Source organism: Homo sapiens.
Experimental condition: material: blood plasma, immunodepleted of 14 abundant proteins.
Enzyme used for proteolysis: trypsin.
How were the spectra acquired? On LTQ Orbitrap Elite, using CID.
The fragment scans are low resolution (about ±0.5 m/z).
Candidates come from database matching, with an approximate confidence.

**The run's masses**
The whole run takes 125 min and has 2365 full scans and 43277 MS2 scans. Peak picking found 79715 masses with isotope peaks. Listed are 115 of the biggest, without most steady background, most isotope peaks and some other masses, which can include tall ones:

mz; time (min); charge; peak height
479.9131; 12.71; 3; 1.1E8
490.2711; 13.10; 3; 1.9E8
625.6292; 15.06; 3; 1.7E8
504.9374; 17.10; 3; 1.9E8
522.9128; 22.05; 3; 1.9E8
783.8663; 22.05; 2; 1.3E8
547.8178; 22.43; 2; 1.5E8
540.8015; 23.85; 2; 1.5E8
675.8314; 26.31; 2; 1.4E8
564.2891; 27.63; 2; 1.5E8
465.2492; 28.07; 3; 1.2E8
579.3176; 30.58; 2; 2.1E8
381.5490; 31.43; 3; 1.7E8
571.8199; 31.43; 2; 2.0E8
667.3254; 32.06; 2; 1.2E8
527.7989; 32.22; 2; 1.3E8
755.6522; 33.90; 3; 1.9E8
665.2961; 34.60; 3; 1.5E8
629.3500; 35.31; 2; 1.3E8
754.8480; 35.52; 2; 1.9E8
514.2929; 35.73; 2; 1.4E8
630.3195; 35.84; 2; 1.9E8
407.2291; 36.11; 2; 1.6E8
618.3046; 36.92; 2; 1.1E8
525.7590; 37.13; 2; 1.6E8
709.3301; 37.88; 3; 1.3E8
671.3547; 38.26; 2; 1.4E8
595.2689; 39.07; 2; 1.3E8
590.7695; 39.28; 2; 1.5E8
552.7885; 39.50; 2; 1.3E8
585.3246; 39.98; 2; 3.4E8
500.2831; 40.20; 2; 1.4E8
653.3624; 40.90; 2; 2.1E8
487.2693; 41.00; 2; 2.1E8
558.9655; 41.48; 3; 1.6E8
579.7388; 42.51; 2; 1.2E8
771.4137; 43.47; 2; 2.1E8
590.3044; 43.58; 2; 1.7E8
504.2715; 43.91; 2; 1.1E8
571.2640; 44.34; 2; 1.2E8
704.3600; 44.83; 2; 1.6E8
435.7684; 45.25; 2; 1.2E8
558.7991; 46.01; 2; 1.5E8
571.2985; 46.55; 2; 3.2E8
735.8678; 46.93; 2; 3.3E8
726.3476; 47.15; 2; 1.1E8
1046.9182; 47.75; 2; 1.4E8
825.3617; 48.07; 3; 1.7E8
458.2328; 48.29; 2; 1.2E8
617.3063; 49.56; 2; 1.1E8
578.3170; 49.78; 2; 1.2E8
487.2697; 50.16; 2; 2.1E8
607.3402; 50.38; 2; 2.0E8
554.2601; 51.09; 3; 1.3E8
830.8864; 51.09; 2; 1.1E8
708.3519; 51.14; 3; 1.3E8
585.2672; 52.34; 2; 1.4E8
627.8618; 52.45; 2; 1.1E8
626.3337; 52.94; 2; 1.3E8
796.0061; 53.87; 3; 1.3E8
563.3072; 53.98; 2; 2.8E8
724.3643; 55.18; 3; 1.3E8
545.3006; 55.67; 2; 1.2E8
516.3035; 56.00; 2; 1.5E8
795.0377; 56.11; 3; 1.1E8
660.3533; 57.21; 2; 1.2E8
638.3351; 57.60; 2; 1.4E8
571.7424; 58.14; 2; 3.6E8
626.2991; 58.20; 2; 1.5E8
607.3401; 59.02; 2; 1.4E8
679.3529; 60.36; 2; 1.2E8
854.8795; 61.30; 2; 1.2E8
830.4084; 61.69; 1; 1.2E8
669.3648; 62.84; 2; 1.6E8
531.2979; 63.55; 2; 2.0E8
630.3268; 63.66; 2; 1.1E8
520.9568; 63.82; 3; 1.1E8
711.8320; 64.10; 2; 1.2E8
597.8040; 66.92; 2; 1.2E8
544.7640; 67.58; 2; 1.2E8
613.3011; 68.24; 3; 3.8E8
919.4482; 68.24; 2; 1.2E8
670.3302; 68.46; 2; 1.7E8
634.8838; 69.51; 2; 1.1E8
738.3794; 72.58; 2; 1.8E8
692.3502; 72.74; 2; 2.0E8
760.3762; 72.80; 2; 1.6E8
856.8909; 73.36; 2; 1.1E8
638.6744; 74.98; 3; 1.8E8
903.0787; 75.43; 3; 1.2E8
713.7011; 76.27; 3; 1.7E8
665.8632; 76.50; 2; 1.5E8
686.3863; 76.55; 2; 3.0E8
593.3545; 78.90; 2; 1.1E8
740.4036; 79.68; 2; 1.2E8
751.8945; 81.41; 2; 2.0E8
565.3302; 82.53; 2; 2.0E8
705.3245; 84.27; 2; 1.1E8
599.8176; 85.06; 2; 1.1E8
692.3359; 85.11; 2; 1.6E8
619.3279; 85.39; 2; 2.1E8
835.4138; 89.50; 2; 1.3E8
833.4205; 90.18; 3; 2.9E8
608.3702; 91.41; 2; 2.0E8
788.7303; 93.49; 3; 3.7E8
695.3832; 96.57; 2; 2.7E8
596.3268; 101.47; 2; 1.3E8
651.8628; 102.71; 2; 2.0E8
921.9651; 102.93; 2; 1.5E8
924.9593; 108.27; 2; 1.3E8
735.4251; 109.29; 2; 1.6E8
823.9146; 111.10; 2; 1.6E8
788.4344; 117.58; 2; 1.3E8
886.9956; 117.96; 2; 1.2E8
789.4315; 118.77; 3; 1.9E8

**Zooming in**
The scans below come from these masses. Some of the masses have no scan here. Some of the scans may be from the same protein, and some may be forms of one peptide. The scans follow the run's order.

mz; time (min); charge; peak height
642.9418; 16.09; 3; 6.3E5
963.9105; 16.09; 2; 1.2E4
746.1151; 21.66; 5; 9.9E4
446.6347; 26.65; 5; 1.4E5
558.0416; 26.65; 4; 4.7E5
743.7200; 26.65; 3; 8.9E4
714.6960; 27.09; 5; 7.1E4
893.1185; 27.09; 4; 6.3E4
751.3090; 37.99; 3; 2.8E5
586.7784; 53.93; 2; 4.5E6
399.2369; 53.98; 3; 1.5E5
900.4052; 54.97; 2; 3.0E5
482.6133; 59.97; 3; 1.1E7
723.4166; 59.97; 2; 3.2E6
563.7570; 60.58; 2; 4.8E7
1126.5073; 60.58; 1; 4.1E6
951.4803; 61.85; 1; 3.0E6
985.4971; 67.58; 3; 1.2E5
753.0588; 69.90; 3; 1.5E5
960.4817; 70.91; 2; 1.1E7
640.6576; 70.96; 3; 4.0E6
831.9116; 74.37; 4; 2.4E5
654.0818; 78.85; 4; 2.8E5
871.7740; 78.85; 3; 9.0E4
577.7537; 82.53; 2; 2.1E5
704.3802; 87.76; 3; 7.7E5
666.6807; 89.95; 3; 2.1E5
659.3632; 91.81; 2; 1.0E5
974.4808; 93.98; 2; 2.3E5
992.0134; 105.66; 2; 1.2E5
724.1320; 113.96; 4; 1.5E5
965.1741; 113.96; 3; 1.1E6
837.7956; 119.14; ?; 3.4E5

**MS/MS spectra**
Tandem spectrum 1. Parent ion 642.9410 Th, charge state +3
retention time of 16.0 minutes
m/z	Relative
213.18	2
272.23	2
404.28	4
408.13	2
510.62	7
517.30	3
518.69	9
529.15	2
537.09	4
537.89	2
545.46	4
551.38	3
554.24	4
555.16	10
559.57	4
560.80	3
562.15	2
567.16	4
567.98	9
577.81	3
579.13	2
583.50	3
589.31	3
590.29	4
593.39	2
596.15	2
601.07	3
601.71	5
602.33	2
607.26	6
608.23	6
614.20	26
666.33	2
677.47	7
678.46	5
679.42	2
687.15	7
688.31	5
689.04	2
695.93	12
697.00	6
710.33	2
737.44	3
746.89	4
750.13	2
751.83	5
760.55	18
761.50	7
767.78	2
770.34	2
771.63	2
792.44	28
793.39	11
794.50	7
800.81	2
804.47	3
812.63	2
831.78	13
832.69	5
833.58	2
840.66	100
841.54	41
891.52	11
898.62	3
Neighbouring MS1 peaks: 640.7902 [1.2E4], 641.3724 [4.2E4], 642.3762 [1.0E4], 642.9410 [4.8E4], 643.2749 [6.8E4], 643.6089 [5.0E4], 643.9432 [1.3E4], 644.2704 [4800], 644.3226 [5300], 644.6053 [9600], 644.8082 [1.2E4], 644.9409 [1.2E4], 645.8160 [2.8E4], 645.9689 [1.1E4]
Leading candidate: SC[+57.0215]C[+57.0215]EEQNKVN[+0.9840]C[+57.0215]LQTR (highly likely)
Source protein: Afamin (AFM, P43652)
Annotated peaks: y3 = 404.28, b3 = 408.13, y4 = 517.30, b8^2 = 518.69, b4 = 537.09, y14^3 = 614.20, b5 = 666.33, y5 = 677.47, y11^2 = 695.93, y12^2 = 760.55, y6 = 792.44, y6 M+1 = 793.39, y13-18^2 or y13-17^2 = 831.78, y13^2 = 840.66, y7 = 891.52

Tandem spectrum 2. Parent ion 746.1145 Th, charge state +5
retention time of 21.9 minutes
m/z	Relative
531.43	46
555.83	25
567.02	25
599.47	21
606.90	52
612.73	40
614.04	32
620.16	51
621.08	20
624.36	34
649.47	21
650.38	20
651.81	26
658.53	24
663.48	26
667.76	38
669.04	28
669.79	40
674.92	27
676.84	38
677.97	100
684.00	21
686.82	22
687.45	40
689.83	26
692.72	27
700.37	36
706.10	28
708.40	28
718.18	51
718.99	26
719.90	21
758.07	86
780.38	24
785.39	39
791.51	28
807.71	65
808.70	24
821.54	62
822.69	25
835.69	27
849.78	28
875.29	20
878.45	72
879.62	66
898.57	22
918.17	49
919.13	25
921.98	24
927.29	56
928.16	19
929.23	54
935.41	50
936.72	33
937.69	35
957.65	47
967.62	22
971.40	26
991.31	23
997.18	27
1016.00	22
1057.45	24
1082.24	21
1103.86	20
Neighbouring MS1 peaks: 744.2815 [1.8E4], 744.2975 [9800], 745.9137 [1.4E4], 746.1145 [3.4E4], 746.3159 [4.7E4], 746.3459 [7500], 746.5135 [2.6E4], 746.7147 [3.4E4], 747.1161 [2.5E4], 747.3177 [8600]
Leading candidate: NC[+57.0215]ETHKDDQLIC[+57.0215]VNEN[+0.9840]GGC[+57.0215]EQYC[+57.0215]SDHTGTKR (about even); NC[+57.0215]ETHKDDQLIC[+57.0215]VN[+0.9840]ENGGC[+57.0215]EQYC[+57.0215]SDHTGTKR (less likely); NC[+57.0215]ETHKDDQLIC[+57.0215]VNENGGC[+57.0215]EQYC[+57.0215]SDHTGTKR as its M+1 isotope (less likely); N[+0.9840]C[+57.0215]ETHKDDQLIC[+57.0215]VNENGGC[+57.0215]EQYC[+57.0215]SDHTGTKR (less likely)
Source protein: Coagulation factor VII (F7, P08709)
Annotated peaks for the leading candidate: b11^2 = 677.97, b12^2 = 758.07, y15^2 = 878.45, b15^2 = 929.23, y18^2 = 1057.45

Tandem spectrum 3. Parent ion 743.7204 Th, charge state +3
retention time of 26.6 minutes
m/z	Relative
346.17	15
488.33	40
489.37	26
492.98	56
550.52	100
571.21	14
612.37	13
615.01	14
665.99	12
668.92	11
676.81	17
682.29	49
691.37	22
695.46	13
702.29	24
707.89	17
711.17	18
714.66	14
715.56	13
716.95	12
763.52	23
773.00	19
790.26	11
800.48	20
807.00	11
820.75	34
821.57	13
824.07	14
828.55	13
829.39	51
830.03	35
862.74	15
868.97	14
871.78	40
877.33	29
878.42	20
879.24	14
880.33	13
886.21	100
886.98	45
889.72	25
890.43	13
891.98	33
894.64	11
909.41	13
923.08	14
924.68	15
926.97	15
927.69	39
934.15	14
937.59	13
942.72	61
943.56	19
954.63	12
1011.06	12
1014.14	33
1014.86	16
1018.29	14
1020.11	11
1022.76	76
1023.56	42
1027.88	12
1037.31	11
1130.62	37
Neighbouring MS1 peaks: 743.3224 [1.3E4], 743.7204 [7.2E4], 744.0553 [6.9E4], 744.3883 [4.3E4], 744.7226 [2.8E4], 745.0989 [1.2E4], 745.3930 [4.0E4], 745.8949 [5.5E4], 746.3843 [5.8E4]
Leading candidate: GQC[+57.0215]IINSNKDDRPKDLSLR (almost certain)
Source protein: Afamin (AFM, P43652)
Annotated peaks: b3 = 346.17, y4 = 488.33, y8^2 = 492.98, y9^2 = 550.52, y17^3 = 682.29, y7 = 828.55, y14^2 = 829.39, b15^2 = 871.78, y15^2 = 886.21, y16^2 = 942.72, y17^2 = 1022.76, b10 = 1130.62

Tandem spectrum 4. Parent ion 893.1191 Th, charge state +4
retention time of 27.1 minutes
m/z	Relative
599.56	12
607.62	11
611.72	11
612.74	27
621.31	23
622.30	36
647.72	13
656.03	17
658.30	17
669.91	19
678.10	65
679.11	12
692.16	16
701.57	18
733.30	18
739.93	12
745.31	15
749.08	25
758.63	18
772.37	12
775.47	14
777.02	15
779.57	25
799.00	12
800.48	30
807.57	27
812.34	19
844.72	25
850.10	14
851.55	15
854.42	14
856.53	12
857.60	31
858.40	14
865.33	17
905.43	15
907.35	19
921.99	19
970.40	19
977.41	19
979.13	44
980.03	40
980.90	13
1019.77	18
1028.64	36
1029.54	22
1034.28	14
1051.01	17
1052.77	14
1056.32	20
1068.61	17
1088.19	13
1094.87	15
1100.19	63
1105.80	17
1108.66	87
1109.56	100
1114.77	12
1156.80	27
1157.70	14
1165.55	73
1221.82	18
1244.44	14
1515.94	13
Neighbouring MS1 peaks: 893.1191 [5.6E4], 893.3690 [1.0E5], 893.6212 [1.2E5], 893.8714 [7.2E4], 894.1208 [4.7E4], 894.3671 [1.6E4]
Leading candidate: NC[+57.0215]ETHKDDQLIC[+57.0215]VNENGGC[+57.0215]EQYC[+57.0215]SDHTGTK (highly likely)
Source protein: Coagulation factor VII (F7, P08709)
Annotated peaks: b10^2 = 621.31, y6 = 658.30, b11^2 = 678.10, y7 = 745.31, y14^2 = 800.48, b13^2 = 807.57, y15^2 or y22^3 = 857.60, y8 = 905.43, y16^2 = 921.99, y17^2 = 979.13, y18^2 = 1028.64, y27^3 = 1056.32, y9 = 1068.61, y19^2 = 1108.66, y21^2 = 1221.82

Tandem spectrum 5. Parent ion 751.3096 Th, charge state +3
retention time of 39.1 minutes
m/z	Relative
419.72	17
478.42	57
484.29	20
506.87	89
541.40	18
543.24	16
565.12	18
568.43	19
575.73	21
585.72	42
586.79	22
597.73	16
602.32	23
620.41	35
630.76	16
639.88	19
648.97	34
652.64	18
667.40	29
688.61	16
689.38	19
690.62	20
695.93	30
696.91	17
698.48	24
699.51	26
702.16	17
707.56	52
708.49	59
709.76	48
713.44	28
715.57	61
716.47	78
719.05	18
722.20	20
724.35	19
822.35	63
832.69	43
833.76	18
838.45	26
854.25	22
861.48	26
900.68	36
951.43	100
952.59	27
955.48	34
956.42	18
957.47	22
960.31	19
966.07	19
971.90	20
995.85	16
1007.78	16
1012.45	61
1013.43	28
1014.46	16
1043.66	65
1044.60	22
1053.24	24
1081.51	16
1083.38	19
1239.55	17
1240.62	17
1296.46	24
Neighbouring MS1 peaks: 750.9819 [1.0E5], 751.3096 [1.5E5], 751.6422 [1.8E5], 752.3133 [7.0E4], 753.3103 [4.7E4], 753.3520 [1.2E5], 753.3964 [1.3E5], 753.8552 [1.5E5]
Leading candidate: KEDSC[+57.0215]QLGYSAGPC[+57.0215]M[+15.9949]GMTSR as its M+1 isotope (about even); KEDSC[+57.0215]Q[+0.9840]LGYSAGPC[+57.0215]M[+15.9949]GMTSR (less likely); KEDSC[+57.0215]Q[+0.9840]LGYSAGPC[+57.0215]MGM[+15.9949]TSR (less likely)
Source protein: Protein AMBP (AMBP, P02760), if the peptide is right
Annotated peaks for the leading candidate: y8^2 = 478.42, y9^2 = 506.87, b9^2 = 541.40, y11^2 = 585.72, b5-18 = 602.32, b5 or b11^2 = 620.41, b12-18^2 = 639.88, b12^2 = 648.97, y12^2 = 667.40, b13-18^2 = 688.61, y13^2 = 695.93, y6 = 698.48, b7 = 861.48, y8 = 955.48, y8 M+1 = 956.42, b18^2 = 995.85, y9 = 1012.45, y9 M+1 = 1013.43, b9 = 1081.51, y10 = 1083.38, b11 = 1239.55, b11 M+1 = 1240.62, b12 = 1296.46

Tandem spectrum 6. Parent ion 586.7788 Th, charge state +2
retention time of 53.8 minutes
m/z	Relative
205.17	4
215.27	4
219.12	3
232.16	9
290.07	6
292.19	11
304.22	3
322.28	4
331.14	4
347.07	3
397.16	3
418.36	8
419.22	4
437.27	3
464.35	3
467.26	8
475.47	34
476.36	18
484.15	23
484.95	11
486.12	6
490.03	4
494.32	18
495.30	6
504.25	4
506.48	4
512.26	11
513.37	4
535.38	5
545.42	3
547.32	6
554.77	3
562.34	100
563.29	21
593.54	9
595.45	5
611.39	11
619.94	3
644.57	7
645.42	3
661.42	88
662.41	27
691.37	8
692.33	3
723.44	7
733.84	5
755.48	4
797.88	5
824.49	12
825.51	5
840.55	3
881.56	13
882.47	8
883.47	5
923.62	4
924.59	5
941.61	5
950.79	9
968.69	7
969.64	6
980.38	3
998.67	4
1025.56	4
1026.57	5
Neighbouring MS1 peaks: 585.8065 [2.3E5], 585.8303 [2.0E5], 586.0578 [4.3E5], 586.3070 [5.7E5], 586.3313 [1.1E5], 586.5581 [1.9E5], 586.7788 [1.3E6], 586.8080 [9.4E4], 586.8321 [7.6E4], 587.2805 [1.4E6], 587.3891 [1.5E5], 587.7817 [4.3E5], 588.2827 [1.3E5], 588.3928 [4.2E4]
Leading candidate: FGSGYVSGWGR (almost certain)
Source protein: Coagulation factor IX (F9, P00740)
Annotated peaks: b2 = 205.17, y2-17 = 215.27, y2 = 232.16, b3 = 292.19, y3 = 418.36, y4 = 475.47, b5-18 = 494.32, b5-18 M+1 = 495.30, b5 = 512.26, y5-17 = 545.42, y5 = 562.34, y5 M+1 = 563.29, b6 = 611.39, y6 = 661.42, y6 M+1 = 662.41, b8 = 755.48, y7 = 824.49, y7 M+1 = 825.51, y8 = 881.56, y8 M+1 = 882.47, b9 = 941.61, y10 = 1025.56

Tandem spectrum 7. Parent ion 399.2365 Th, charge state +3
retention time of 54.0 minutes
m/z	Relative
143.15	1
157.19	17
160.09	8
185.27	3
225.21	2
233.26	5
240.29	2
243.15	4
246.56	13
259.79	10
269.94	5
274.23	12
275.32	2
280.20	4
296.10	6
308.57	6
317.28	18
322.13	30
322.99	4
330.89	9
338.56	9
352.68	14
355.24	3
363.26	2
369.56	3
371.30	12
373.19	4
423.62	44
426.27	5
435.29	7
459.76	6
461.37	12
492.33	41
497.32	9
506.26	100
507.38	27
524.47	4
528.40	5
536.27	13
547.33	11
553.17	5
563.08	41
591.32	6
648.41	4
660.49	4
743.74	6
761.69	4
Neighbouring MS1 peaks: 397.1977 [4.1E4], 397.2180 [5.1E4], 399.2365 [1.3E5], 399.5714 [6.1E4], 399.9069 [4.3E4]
Leading candidate: ALLHKPEM[+15.9949]IK (more likely than not)
Source protein: Centrosomal protein of 192 kDa (CEP192, Q8TEP8), if the peptide is right
Annotated peaks: y2-17 = 243.15, y5^2 = 317.28, b6-18^2 or b6-17^2 = 322.13, b6^2 = 330.89, b4 = 435.29, y8-18^2 = 497.32, y8^2 = 506.26, y4 = 536.27, y9^2 or b5 = 563.08, b6 = 660.49

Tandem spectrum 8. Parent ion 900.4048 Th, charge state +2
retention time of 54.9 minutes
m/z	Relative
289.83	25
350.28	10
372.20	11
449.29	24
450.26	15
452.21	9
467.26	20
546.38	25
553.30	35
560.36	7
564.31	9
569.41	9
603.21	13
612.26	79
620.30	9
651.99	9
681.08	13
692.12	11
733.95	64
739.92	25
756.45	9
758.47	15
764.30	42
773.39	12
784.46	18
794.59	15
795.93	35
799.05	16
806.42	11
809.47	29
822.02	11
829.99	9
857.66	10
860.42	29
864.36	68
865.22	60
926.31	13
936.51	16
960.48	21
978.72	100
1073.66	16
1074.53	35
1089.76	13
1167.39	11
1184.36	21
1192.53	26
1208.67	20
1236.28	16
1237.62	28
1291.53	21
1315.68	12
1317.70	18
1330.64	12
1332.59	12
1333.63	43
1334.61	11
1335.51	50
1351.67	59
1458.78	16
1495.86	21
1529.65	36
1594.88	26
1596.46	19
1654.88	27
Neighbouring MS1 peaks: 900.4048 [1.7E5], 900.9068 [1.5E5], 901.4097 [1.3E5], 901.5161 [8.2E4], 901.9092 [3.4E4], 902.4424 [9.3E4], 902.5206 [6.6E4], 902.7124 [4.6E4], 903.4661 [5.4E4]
Leading candidate: [+27.9949]-IFYNQQNHYDGSTGK (highly likely)
Source protein: Adiponectin (ADIPOQ, Q15848)
Annotated peaks: y5 = 449.29, b3 = 452.21, y6-18 = 546.38, y6 = 564.31, y13^2 = 756.45, a6 = 794.59, b13^2 = 799.05, y14^2 = 829.99, y8 = 864.36, b7 = 936.51, y9-18 = 960.48, y9 = 978.72, b8 = 1073.66, y12-18 = 1330.64, b10-18 = 1333.63, b10 = 1351.67, b12 = 1495.86

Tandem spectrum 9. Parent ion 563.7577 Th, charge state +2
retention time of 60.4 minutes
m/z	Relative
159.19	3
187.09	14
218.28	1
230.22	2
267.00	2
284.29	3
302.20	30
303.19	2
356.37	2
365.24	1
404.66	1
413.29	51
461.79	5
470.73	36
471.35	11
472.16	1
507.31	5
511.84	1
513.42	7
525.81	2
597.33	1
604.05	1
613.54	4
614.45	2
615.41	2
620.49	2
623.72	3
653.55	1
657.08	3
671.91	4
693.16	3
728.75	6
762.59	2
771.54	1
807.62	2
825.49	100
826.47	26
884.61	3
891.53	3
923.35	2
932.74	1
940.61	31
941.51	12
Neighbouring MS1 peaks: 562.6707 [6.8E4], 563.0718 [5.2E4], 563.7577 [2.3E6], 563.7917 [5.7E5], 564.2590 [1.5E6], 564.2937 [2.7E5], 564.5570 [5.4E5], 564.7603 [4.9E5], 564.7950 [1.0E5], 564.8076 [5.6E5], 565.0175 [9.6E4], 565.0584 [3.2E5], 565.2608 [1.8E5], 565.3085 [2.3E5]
Leading candidate: DADPDTFFAK (almost certain)
Source protein: Afamin (AFM, P43652)
Annotated peaks: a2 = 159.19, b2 = 187.09, b3-18 = 284.29, b3 = 302.20, y7^2 = 413.29, y8-18^2 = 461.79, y8^2 = 470.73, y5 = 613.54, y7 = 825.49, y7 M+1 = 826.47, b8-18 = 891.53, y8 = 940.61, y8 M+1 = 941.51

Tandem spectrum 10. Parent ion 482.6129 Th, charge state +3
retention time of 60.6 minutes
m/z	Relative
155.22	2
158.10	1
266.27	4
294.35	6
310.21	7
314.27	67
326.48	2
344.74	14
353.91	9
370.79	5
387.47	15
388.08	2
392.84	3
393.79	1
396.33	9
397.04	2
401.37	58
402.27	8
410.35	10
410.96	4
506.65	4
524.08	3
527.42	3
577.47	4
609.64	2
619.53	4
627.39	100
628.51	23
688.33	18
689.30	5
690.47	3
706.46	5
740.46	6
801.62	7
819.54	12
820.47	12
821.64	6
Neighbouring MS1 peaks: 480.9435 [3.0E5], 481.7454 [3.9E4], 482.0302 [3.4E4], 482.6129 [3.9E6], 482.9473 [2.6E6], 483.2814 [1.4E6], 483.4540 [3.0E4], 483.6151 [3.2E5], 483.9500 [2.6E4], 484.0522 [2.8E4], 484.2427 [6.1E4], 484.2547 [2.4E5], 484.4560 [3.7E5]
Leading candidate: RHPDLSIPELLR (almost certain)
Source protein: Afamin (AFM, P43652)
Annotated peaks: a2 = 266.27, b2 = 294.35, b5^2 = 310.21, y5^2 = 314.27, b6-18^2 = 344.74, b6^2 = 353.91, y6^2 = 370.79, y3 = 401.37, y3 M+1 = 402.27, b7^2 = 410.35, b5 = 619.53, y5 = 627.39, y5 M+1 = 628.51, b6-18 = 688.33, b6-18 M+1 = 689.30, b6 = 706.46, y6 = 740.46, b7 = 819.54

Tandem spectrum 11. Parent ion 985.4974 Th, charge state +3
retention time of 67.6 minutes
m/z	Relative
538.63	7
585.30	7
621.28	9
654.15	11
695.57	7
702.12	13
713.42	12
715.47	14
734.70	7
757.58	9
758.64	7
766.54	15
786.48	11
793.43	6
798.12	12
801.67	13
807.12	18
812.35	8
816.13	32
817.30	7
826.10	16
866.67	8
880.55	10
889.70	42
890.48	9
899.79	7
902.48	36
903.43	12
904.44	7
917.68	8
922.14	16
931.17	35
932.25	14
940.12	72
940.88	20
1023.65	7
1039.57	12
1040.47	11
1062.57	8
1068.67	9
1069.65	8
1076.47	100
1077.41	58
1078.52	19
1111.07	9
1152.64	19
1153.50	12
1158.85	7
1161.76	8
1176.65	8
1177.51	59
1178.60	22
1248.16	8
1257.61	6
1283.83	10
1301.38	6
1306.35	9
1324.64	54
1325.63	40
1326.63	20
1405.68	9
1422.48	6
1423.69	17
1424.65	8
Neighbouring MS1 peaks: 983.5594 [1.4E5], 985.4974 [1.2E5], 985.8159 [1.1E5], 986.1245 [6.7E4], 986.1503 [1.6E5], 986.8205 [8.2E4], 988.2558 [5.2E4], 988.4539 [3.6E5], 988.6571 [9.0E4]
Leading candidate: unknown

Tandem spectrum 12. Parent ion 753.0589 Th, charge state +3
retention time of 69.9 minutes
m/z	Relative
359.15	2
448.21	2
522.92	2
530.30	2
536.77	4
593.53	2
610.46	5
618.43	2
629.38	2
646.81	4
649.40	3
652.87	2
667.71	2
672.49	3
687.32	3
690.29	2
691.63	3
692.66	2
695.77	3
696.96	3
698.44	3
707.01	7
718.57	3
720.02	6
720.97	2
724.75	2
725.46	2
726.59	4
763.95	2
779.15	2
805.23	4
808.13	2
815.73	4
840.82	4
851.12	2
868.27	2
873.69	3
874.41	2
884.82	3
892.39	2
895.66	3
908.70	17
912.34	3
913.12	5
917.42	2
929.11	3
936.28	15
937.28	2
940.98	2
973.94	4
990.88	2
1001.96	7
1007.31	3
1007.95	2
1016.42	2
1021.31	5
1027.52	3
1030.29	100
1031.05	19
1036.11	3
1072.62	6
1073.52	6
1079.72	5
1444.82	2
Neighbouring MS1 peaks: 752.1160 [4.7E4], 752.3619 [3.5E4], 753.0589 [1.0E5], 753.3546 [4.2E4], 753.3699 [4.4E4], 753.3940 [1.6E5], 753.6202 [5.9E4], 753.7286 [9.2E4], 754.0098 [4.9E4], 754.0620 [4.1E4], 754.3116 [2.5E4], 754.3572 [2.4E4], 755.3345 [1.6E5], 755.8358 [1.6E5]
Leading candidate: VVGGEDAKPGQFPW[+31.9898]QVVLNGK (highly likely)
Source protein: Coagulation factor IX (F9, P00740)
Annotated peaks: y5 = 530.30, b12^2 = 593.53, y6 = 629.38, y14^2 = 815.73, y15^2 = 851.12, y16^2 = 908.70, b19^2 = 1027.52, y19^2 = 1030.29, y9 = 1072.62, y20^2 = 1079.72

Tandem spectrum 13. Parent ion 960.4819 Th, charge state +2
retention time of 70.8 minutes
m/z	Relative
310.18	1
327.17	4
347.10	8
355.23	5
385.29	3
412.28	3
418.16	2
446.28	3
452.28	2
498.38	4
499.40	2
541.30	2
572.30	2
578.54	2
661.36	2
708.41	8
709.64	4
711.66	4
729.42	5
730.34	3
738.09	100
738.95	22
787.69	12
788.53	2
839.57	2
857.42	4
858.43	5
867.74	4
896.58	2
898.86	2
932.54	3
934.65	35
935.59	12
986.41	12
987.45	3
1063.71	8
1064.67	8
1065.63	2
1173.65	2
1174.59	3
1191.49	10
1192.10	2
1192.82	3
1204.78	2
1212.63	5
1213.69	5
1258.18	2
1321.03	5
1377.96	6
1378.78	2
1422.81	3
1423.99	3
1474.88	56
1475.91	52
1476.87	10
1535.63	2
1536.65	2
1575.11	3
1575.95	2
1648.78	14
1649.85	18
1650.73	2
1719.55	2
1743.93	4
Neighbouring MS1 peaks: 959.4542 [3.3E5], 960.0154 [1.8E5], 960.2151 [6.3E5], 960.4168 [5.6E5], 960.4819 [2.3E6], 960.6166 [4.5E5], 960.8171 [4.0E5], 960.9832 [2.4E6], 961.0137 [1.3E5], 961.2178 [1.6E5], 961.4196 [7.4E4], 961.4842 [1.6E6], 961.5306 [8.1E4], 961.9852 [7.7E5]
Leading candidate: GEC[+57.0215]VPGEQEPEPILIPR (almost certain)
Source protein: Protein AMBP (AMBP, P02760)
Annotated peaks: b3 = 347.10, y3 = 385.29, b4 = 446.28, y4 = 498.38, y6 = 708.41, b7 = 729.42, b7 M+1 = 730.34, y13^2 = 738.09, y14^2 = 787.69, b8 = 857.42, y15^2 = 867.74, y8 = 934.65, y8 M+1 = 935.59, b9 = 986.41, b9 M+1 = 987.45, y9 = 1063.71, y10-17 = 1174.59, y10 = 1191.49, b11 = 1212.63, y12 = 1377.96, y12 M+1 = 1378.78, b13 = 1422.81, b13 M+1 = 1423.99, y13 = 1474.88, y13 M+1 = 1475.91, b15 = 1648.78

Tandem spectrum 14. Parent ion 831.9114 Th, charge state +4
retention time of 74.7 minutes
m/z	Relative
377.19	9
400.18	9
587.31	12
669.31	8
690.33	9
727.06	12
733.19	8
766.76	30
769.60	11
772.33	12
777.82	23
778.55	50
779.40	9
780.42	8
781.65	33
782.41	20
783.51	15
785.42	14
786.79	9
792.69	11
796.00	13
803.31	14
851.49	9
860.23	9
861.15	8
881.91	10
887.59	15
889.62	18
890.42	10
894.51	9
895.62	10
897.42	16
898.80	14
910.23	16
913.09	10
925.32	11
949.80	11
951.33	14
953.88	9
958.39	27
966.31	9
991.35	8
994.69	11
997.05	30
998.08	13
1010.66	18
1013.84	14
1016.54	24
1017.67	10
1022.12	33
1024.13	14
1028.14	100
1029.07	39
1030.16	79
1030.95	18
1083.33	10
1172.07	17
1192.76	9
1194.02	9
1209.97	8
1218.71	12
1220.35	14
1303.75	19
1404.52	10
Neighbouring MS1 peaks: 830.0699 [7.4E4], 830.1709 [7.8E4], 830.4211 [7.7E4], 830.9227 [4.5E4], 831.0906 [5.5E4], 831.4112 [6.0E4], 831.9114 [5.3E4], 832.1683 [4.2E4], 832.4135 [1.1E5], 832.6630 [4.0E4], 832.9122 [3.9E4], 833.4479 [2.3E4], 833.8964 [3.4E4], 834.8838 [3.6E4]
Leading candidate: no confident match

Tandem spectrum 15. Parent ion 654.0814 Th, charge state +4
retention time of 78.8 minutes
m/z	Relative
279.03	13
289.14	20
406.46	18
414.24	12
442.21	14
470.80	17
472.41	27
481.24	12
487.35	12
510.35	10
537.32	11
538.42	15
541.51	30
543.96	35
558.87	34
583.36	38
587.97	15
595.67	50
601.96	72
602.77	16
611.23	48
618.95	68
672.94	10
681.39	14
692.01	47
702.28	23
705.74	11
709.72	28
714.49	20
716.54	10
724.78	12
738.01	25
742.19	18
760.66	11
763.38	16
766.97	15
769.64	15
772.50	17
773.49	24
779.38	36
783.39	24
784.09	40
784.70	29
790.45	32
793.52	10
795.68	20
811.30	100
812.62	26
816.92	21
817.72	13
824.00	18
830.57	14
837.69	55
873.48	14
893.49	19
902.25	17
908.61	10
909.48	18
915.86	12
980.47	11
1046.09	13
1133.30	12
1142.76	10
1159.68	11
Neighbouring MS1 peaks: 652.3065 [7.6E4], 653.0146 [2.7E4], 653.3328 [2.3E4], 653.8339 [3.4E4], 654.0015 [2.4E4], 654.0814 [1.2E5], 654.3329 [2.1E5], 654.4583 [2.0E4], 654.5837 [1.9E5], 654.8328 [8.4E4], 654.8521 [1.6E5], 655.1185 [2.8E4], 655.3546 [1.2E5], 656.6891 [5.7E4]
Leading candidate: [+27.9949]-HLYVLEFSDHPGIHEPLEPEVK (highly likely)
Source protein: Carboxypeptidase N catalytic chain (CPN1, P15169)
Annotated peaks: b2 = 279.03, y7^2 = 406.46, a3 = 414.24, b3 = 442.21, y4 = 472.41, b4 = 541.51, b14^3 = 558.87, b15^3 = 601.96, y16^3 = 611.23, y12^2 = 672.94, y18^3 = 692.01, y6 = 714.49, y20^3 = 779.38, b6 = 783.39, y7-18 = 793.52, y7 = 811.30, b14^2 = 837.69, b15^2 = 902.25, y17^2 = 980.47

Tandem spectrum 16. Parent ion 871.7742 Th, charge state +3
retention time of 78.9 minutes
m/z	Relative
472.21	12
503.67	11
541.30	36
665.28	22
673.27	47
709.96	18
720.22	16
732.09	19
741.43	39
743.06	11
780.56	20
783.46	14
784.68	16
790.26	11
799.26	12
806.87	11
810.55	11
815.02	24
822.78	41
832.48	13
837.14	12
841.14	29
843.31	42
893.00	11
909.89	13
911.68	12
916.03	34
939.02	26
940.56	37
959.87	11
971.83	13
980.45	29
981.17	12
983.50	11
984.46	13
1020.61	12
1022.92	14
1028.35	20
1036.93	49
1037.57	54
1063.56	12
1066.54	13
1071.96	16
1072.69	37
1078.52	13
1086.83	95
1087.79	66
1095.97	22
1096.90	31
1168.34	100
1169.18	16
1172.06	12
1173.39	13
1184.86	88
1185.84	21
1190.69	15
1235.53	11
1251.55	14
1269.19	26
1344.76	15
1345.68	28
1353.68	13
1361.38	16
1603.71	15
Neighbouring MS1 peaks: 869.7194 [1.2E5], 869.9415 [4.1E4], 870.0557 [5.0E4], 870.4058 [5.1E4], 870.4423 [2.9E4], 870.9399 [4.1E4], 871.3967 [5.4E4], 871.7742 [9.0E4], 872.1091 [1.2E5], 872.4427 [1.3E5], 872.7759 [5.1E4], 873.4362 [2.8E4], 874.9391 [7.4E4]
Same neutral mass as scan 15, at another charge and at about the same time. The peaks in common include scan 15's b4, b6, y4, y12^2 and y17^2.
Leading candidate: [+27.9949]-HLYVLEFSDHPGIHEPLEPEVK (more likely than not)
Source protein: Carboxypeptidase N catalytic chain (CPN1, P15169), if the peptide is right
Annotated peaks: y4 = 472.21, b4 = 541.30, y12^2 = 673.27, y13^2 = 741.43, b6 = 783.46, y14^2 = 799.26, b15-18^2 = 893.00, y16^2 = 916.03, y8 = 940.56, y17^2 = 980.45, y18^2 = 1036.93, b18^2 = 1071.96, y19^2 = 1086.83, y20^2 = 1168.34, b20^2 = 1184.86, y10 = 1190.69, b10-18 = 1251.55, y12 = 1344.76

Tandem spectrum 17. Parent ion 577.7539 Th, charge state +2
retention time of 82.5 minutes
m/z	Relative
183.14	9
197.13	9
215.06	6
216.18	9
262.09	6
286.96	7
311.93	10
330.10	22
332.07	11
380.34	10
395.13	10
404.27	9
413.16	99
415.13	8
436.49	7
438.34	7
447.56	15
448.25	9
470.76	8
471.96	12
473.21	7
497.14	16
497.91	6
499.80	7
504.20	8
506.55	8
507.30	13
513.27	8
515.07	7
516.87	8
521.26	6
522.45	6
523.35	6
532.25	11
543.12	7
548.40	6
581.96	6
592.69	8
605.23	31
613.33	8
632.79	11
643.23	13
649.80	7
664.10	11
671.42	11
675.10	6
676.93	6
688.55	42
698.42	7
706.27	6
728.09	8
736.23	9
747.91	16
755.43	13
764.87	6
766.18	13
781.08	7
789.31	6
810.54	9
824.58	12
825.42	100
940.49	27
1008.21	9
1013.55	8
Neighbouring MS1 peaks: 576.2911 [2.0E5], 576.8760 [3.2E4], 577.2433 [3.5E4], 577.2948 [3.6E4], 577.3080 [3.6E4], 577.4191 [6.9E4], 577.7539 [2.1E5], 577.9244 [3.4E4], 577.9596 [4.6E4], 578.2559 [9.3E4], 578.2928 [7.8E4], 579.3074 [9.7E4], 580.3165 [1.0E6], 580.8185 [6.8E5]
Against scan 9, the neutral mass is about 27.99 Da heavier. Shared peaks include scan 9's y5, y7, y7^2, y8 and y8^2. Moved by the same mass: that scan's b2 to 215.06, b3 to 330.10.
Leading candidate: [+27.9949]-DADPDTFFAK (more likely than not)
Source protein: Afamin (AFM, P43652), if the peptide is right
Annotated peaks: b2-18 = 197.13, b2 = 215.06, b3 = 330.10, y7^2 = 413.16, y8^2 = 470.76, y5 = 613.33, b6 = 643.23, y7 = 825.42, y8 = 940.49

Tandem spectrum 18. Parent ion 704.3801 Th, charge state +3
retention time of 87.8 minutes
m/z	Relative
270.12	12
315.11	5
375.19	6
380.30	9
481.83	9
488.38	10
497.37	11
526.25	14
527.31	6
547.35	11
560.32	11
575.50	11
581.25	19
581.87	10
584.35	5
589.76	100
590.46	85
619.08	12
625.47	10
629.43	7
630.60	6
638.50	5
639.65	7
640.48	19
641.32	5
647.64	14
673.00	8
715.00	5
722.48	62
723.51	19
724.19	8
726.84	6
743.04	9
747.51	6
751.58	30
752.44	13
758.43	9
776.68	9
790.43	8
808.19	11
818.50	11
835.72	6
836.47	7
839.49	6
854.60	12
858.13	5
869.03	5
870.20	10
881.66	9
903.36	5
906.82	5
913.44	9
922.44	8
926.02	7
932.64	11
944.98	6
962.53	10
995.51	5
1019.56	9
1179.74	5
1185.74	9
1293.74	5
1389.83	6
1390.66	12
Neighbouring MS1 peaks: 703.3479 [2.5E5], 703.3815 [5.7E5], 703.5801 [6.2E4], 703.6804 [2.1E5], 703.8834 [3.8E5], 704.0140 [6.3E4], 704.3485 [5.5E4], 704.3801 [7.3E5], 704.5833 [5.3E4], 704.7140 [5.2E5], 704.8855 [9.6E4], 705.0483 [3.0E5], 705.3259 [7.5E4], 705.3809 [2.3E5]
Leading candidate: [+27.9949]-LQQVLHAGSGPC[+57.0215]LPHLLSR (more likely than not)
Source protein: Alpha-2-antiplasmin (SERPINF2, P08697), if the peptide is right
Annotated peaks: b2 = 270.12, y3 = 375.19, b3-18 = 380.30, b9^2 = 481.83, y4 = 488.38, b4 = 497.37, y10^2 = 575.50, y11^2 = 619.08, y5 = 625.47, y12-18^2 = 638.50, y12^2 = 647.64, y6 = 722.48, y6 M+1 = 723.51, b6 = 747.51, y14^2 = 751.58, y15^2 = 808.19, b7 = 818.50, b16^2 = 869.03, b9 = 962.53, y8 = 995.51, b10 = 1019.56, y12 = 1293.74, b13 = 1389.83

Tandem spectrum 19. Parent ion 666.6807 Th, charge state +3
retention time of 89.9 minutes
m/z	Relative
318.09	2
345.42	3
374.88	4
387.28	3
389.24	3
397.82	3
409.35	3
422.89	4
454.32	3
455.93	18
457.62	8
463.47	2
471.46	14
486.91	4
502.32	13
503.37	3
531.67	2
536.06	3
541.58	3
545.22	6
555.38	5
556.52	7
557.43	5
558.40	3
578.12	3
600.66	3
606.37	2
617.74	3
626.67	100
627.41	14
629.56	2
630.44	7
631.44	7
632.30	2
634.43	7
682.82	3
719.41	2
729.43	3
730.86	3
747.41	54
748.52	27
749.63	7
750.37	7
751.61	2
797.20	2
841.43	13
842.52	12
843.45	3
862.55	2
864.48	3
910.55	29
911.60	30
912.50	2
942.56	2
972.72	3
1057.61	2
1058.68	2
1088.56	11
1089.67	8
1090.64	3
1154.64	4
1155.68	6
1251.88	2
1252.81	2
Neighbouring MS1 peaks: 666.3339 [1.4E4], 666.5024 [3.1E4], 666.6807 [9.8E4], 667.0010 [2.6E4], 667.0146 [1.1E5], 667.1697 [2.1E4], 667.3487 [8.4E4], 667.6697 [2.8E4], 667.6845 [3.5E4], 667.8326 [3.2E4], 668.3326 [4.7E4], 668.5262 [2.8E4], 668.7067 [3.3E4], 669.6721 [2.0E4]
Leading candidate: KSDVGFLPPFPT[-18.0106]LDPEEK (about even); KSDVGFLPPFPTLD[-18.0106]PEEK (about even)
Source protein: Afamin (AFM, P43652)
Annotated peaks for the leading candidate: y3-18 = 387.28, y8^2 = 455.93, b9^2 = 471.46, y4 = 502.32, y4 M+1 = 503.37, y11^2 = 626.67, b6 = 634.43, b7-18 = 729.43, b7 = 747.41, b7 M+1 = 748.52, y8 = 910.55, y9 = 1057.61, b10 = 1088.56, b10 M+1 = 1089.67, y10 = 1154.64

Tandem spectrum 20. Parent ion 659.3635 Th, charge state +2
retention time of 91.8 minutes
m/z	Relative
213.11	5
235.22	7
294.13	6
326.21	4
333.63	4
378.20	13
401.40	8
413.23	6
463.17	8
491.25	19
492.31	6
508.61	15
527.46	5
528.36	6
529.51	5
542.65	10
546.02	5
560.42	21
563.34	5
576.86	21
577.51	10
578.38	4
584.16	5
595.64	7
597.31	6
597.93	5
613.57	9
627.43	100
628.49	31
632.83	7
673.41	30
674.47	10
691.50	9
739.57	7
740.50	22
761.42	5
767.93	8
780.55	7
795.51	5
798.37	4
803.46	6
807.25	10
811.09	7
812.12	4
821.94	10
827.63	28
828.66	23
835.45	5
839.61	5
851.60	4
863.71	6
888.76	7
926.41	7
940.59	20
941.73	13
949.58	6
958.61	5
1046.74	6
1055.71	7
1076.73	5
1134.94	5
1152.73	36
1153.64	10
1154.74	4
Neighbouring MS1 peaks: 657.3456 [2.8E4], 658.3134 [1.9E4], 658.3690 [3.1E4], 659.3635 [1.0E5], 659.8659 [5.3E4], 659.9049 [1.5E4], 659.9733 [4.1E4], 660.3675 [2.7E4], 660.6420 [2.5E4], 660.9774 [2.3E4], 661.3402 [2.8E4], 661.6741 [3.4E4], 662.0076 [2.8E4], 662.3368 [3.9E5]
Compared with scan 10, this peptide measures about 128.10 Da lighter. Shared peaks include scan 10's y3, y5 and y6. Shifted by that mass: that scan's b5 to 491.25 (b4 here), b7 to 691.50 (b6 here).
Leading candidate: [+27.9949]-HPDLSIPELLR (highly likely)
Source protein: Afamin (AFM, P43652)
Annotated peaks: a2 = 235.22, b3 = 378.20, y3 = 401.40, b4 = 491.25, b4 M+1 = 492.31, y9^2 = 528.36, b5-18 = 560.42, y10^2 = 576.86, y5 = 627.43, y5 M+1 = 628.49, b6-18 = 673.41, b6-18 M+1 = 674.47, b6 = 691.50, y6 = 740.50, y7 = 827.63, y8 = 940.59, y8 M+1 = 941.73, y9 = 1055.71, y10 = 1152.73, y10 M+1 = 1153.64

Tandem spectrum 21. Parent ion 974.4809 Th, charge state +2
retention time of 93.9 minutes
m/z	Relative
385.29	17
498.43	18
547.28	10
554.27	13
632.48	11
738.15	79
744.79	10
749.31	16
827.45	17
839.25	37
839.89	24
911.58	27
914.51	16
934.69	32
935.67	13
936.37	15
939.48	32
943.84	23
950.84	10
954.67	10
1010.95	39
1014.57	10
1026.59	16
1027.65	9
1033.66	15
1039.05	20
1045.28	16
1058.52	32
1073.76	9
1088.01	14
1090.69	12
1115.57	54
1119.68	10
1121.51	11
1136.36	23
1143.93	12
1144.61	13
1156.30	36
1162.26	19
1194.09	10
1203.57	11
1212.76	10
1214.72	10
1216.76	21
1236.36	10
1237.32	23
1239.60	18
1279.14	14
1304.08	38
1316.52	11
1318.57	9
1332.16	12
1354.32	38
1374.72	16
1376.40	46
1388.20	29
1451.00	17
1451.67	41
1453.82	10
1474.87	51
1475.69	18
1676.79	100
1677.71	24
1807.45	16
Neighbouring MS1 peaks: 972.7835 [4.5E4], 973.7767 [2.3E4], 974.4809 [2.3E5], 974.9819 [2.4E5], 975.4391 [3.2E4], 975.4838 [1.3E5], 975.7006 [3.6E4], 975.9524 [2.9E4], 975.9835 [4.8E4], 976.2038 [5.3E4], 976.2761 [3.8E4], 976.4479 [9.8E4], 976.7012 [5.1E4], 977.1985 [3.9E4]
Leading candidate: no reliable match

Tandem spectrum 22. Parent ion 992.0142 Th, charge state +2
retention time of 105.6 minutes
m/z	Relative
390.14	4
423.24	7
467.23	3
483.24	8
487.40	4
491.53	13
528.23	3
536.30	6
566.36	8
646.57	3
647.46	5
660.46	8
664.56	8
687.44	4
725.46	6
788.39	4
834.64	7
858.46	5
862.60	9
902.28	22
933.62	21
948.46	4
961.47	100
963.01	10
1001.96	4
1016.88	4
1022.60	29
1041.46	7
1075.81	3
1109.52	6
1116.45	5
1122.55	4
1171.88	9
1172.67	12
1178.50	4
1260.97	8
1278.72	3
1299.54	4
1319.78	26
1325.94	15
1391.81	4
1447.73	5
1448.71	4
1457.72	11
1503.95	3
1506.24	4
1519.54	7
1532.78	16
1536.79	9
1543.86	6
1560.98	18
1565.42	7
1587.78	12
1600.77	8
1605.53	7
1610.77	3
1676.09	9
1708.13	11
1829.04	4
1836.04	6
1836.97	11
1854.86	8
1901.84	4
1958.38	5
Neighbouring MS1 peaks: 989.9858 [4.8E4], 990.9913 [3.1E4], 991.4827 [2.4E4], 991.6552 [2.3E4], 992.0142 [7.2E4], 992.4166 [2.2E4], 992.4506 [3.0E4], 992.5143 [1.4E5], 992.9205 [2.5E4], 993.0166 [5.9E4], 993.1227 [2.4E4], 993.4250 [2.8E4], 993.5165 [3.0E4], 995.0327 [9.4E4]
Leading candidate: [+27.9949]-YVRPGGGFVPNFQLFEK (highly likely)
Source protein: Glutathione peroxidase 3 (GPX3, P22352)
Annotated peaks: y3 = 423.24, y4 = 536.30, y5-18 = 646.57, y5-17 = 647.46, b12^2 = 660.46, y5 = 664.56, a7 = 687.44, b8 = 862.60, a9 = 933.62, b9 = 961.47, y8 = 1022.60, b11 = 1172.67, b12 = 1319.78, y11 = 1325.94, b13 = 1447.73, b13 M+1 = 1448.71, y14 = 1536.79, b14-17 = 1543.86, b14 = 1560.98, y15-17 = 1676.09, b15 = 1708.13, b16 = 1836.97

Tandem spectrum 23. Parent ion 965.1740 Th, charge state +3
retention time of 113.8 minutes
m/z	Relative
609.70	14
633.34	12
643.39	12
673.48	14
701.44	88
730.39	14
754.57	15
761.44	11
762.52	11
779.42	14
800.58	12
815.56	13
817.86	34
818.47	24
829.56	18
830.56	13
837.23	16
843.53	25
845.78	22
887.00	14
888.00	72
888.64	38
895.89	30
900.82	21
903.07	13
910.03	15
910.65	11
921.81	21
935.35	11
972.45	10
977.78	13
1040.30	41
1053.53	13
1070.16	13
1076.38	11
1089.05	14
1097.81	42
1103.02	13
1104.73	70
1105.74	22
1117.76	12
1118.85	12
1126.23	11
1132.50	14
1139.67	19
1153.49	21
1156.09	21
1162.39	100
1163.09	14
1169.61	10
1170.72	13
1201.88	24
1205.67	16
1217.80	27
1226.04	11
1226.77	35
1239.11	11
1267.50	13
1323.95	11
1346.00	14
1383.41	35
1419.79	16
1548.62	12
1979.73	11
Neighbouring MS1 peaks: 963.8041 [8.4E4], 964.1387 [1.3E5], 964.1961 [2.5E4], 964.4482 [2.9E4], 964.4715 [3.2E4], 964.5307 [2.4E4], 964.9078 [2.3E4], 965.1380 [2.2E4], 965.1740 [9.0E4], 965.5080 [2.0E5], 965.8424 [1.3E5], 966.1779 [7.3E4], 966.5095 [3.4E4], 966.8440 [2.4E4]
Leading candidate: [+27.9949]-GFPIKEDFLEQSEQLFGAKPVSLTGK (highly likely)
Source protein: Alpha-2-antiplasmin (SERPINF2, P08697)
Annotated peaks: y12^2 = 609.70, y13^2 = 673.48, y7 = 701.44, b7 = 815.56, y22^3 = 817.86, y8 = 829.56, y16^2 = 845.78, y24^3 = 888.00, b15^2 = 895.89, y17^2 = 910.03, y19^2 = 1040.30, y20^2 = 1097.81, y11 = 1104.73, y11 M+1 = 1105.74, y21^2 = 1162.39, y12 = 1217.80, b22^2 = 1239.11, b24^2 or y13 = 1346.00, b12 = 1419.79

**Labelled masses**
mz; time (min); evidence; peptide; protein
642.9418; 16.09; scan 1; SC[+57.0215]C[+57.0215]EEQNKVN[+0.9840]C[+57.0215]LQTR; AFM
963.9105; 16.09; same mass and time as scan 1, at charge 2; SC[+57.0215]C[+57.0215]EEQNKVN[+0.9840]C[+57.0215]LQTR; AFM
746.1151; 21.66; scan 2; NC[+57.0215]ETHKDDQLIC[+57.0215]VNEN[+0.9840]GGC[+57.0215]EQYC[+57.0215]SDHTGTKR (modification uncertain); F7
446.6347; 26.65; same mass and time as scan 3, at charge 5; GQC[+57.0215]IINSNKDDRPKDLSLR; AFM
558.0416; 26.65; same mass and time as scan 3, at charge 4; GQC[+57.0215]IINSNKDDRPKDLSLR; AFM
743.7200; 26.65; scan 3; GQC[+57.0215]IINSNKDDRPKDLSLR; AFM
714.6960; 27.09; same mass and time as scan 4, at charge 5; NC[+57.0215]ETHKDDQLIC[+57.0215]VNENGGC[+57.0215]EQYC[+57.0215]SDHTGTK; F7
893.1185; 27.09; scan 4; NC[+57.0215]ETHKDDQLIC[+57.0215]VNENGGC[+57.0215]EQYC[+57.0215]SDHTGTK; F7
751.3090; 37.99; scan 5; KEDSC[+57.0215]QLGYSAGPC[+57.0215]M[+15.9949]GMTSR as its M+1 isotope (only a guess); AMBP, if the peptide is right
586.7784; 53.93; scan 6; FGSGYVSGWGR; F9
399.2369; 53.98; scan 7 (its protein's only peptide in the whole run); ALLHKPEM[+15.9949]IK (uncertain); CEP192, if the peptide is right (rests on one peptide)
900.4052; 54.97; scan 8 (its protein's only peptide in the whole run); [+27.9949]-IFYNQQNHYDGSTGK; ADIPOQ (rests on one peptide)
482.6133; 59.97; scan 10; RHPDLSIPELLR; AFM
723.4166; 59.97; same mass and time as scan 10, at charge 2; RHPDLSIPELLR; AFM
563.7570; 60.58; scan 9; DADPDTFFAK; AFM
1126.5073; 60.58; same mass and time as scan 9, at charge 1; DADPDTFFAK; AFM
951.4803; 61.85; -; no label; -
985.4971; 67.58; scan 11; no label; -
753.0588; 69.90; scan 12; VVGGEDAKPGQFPW[+31.9898]QVVLNGK; F9
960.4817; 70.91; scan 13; GEC[+57.0215]VPGEQEPEPILIPR; AMBP
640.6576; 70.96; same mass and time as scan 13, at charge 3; GEC[+57.0215]VPGEQEPEPILIPR; AMBP
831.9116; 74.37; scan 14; no label; -
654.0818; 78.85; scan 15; [+27.9949]-HLYVLEFSDHPGIHEPLEPEVK; CPN1
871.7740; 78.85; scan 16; [+27.9949]-HLYVLEFSDHPGIHEPLEPEVK (uncertain); CPN1, if the peptide is right
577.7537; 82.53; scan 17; [+27.9949]-DADPDTFFAK (uncertain); AFM, if the peptide is right
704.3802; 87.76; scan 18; [+27.9949]-LQQVLHAGSGPC[+57.0215]LPHLLSR (uncertain); SERPINF2, if the peptide is right
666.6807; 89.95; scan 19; KSDVGFLPPFPT[-18.0106]LDPEEK (site uncertain); AFM
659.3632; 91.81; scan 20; [+27.9949]-HPDLSIPELLR; AFM
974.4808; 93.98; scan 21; no label; -
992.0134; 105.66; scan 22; [+27.9949]-YVRPGGGFVPNFQLFEK; GPX3
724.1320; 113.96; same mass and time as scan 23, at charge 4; [+27.9949]-GFPIKEDFLEQSEQLFGAKPVSLTGK; SERPINF2
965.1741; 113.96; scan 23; [+27.9949]-GFPIKEDFLEQSEQLFGAKPVSLTGK; SERPINF2
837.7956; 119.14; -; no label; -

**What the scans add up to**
- Scans 1, 3, 9, 10, 19 and 20: 6 peptides of Afamin (AFM, P43652). These scans cover residues 130-147, 191-205, 311-329, 344-353 and 361-372 of its 599 residues. Scan 17 may belong here too.
- Scans 2 and 4: 2 peptides of Coagulation factor VII (F7, P08709). These scans cover residues 140-170 of its 466 residues.
- Scans 6 and 12: 2 peptides of Coagulation factor IX (F9, P00740). These scans cover residues 227-247 and 348-358 of its 461 residues.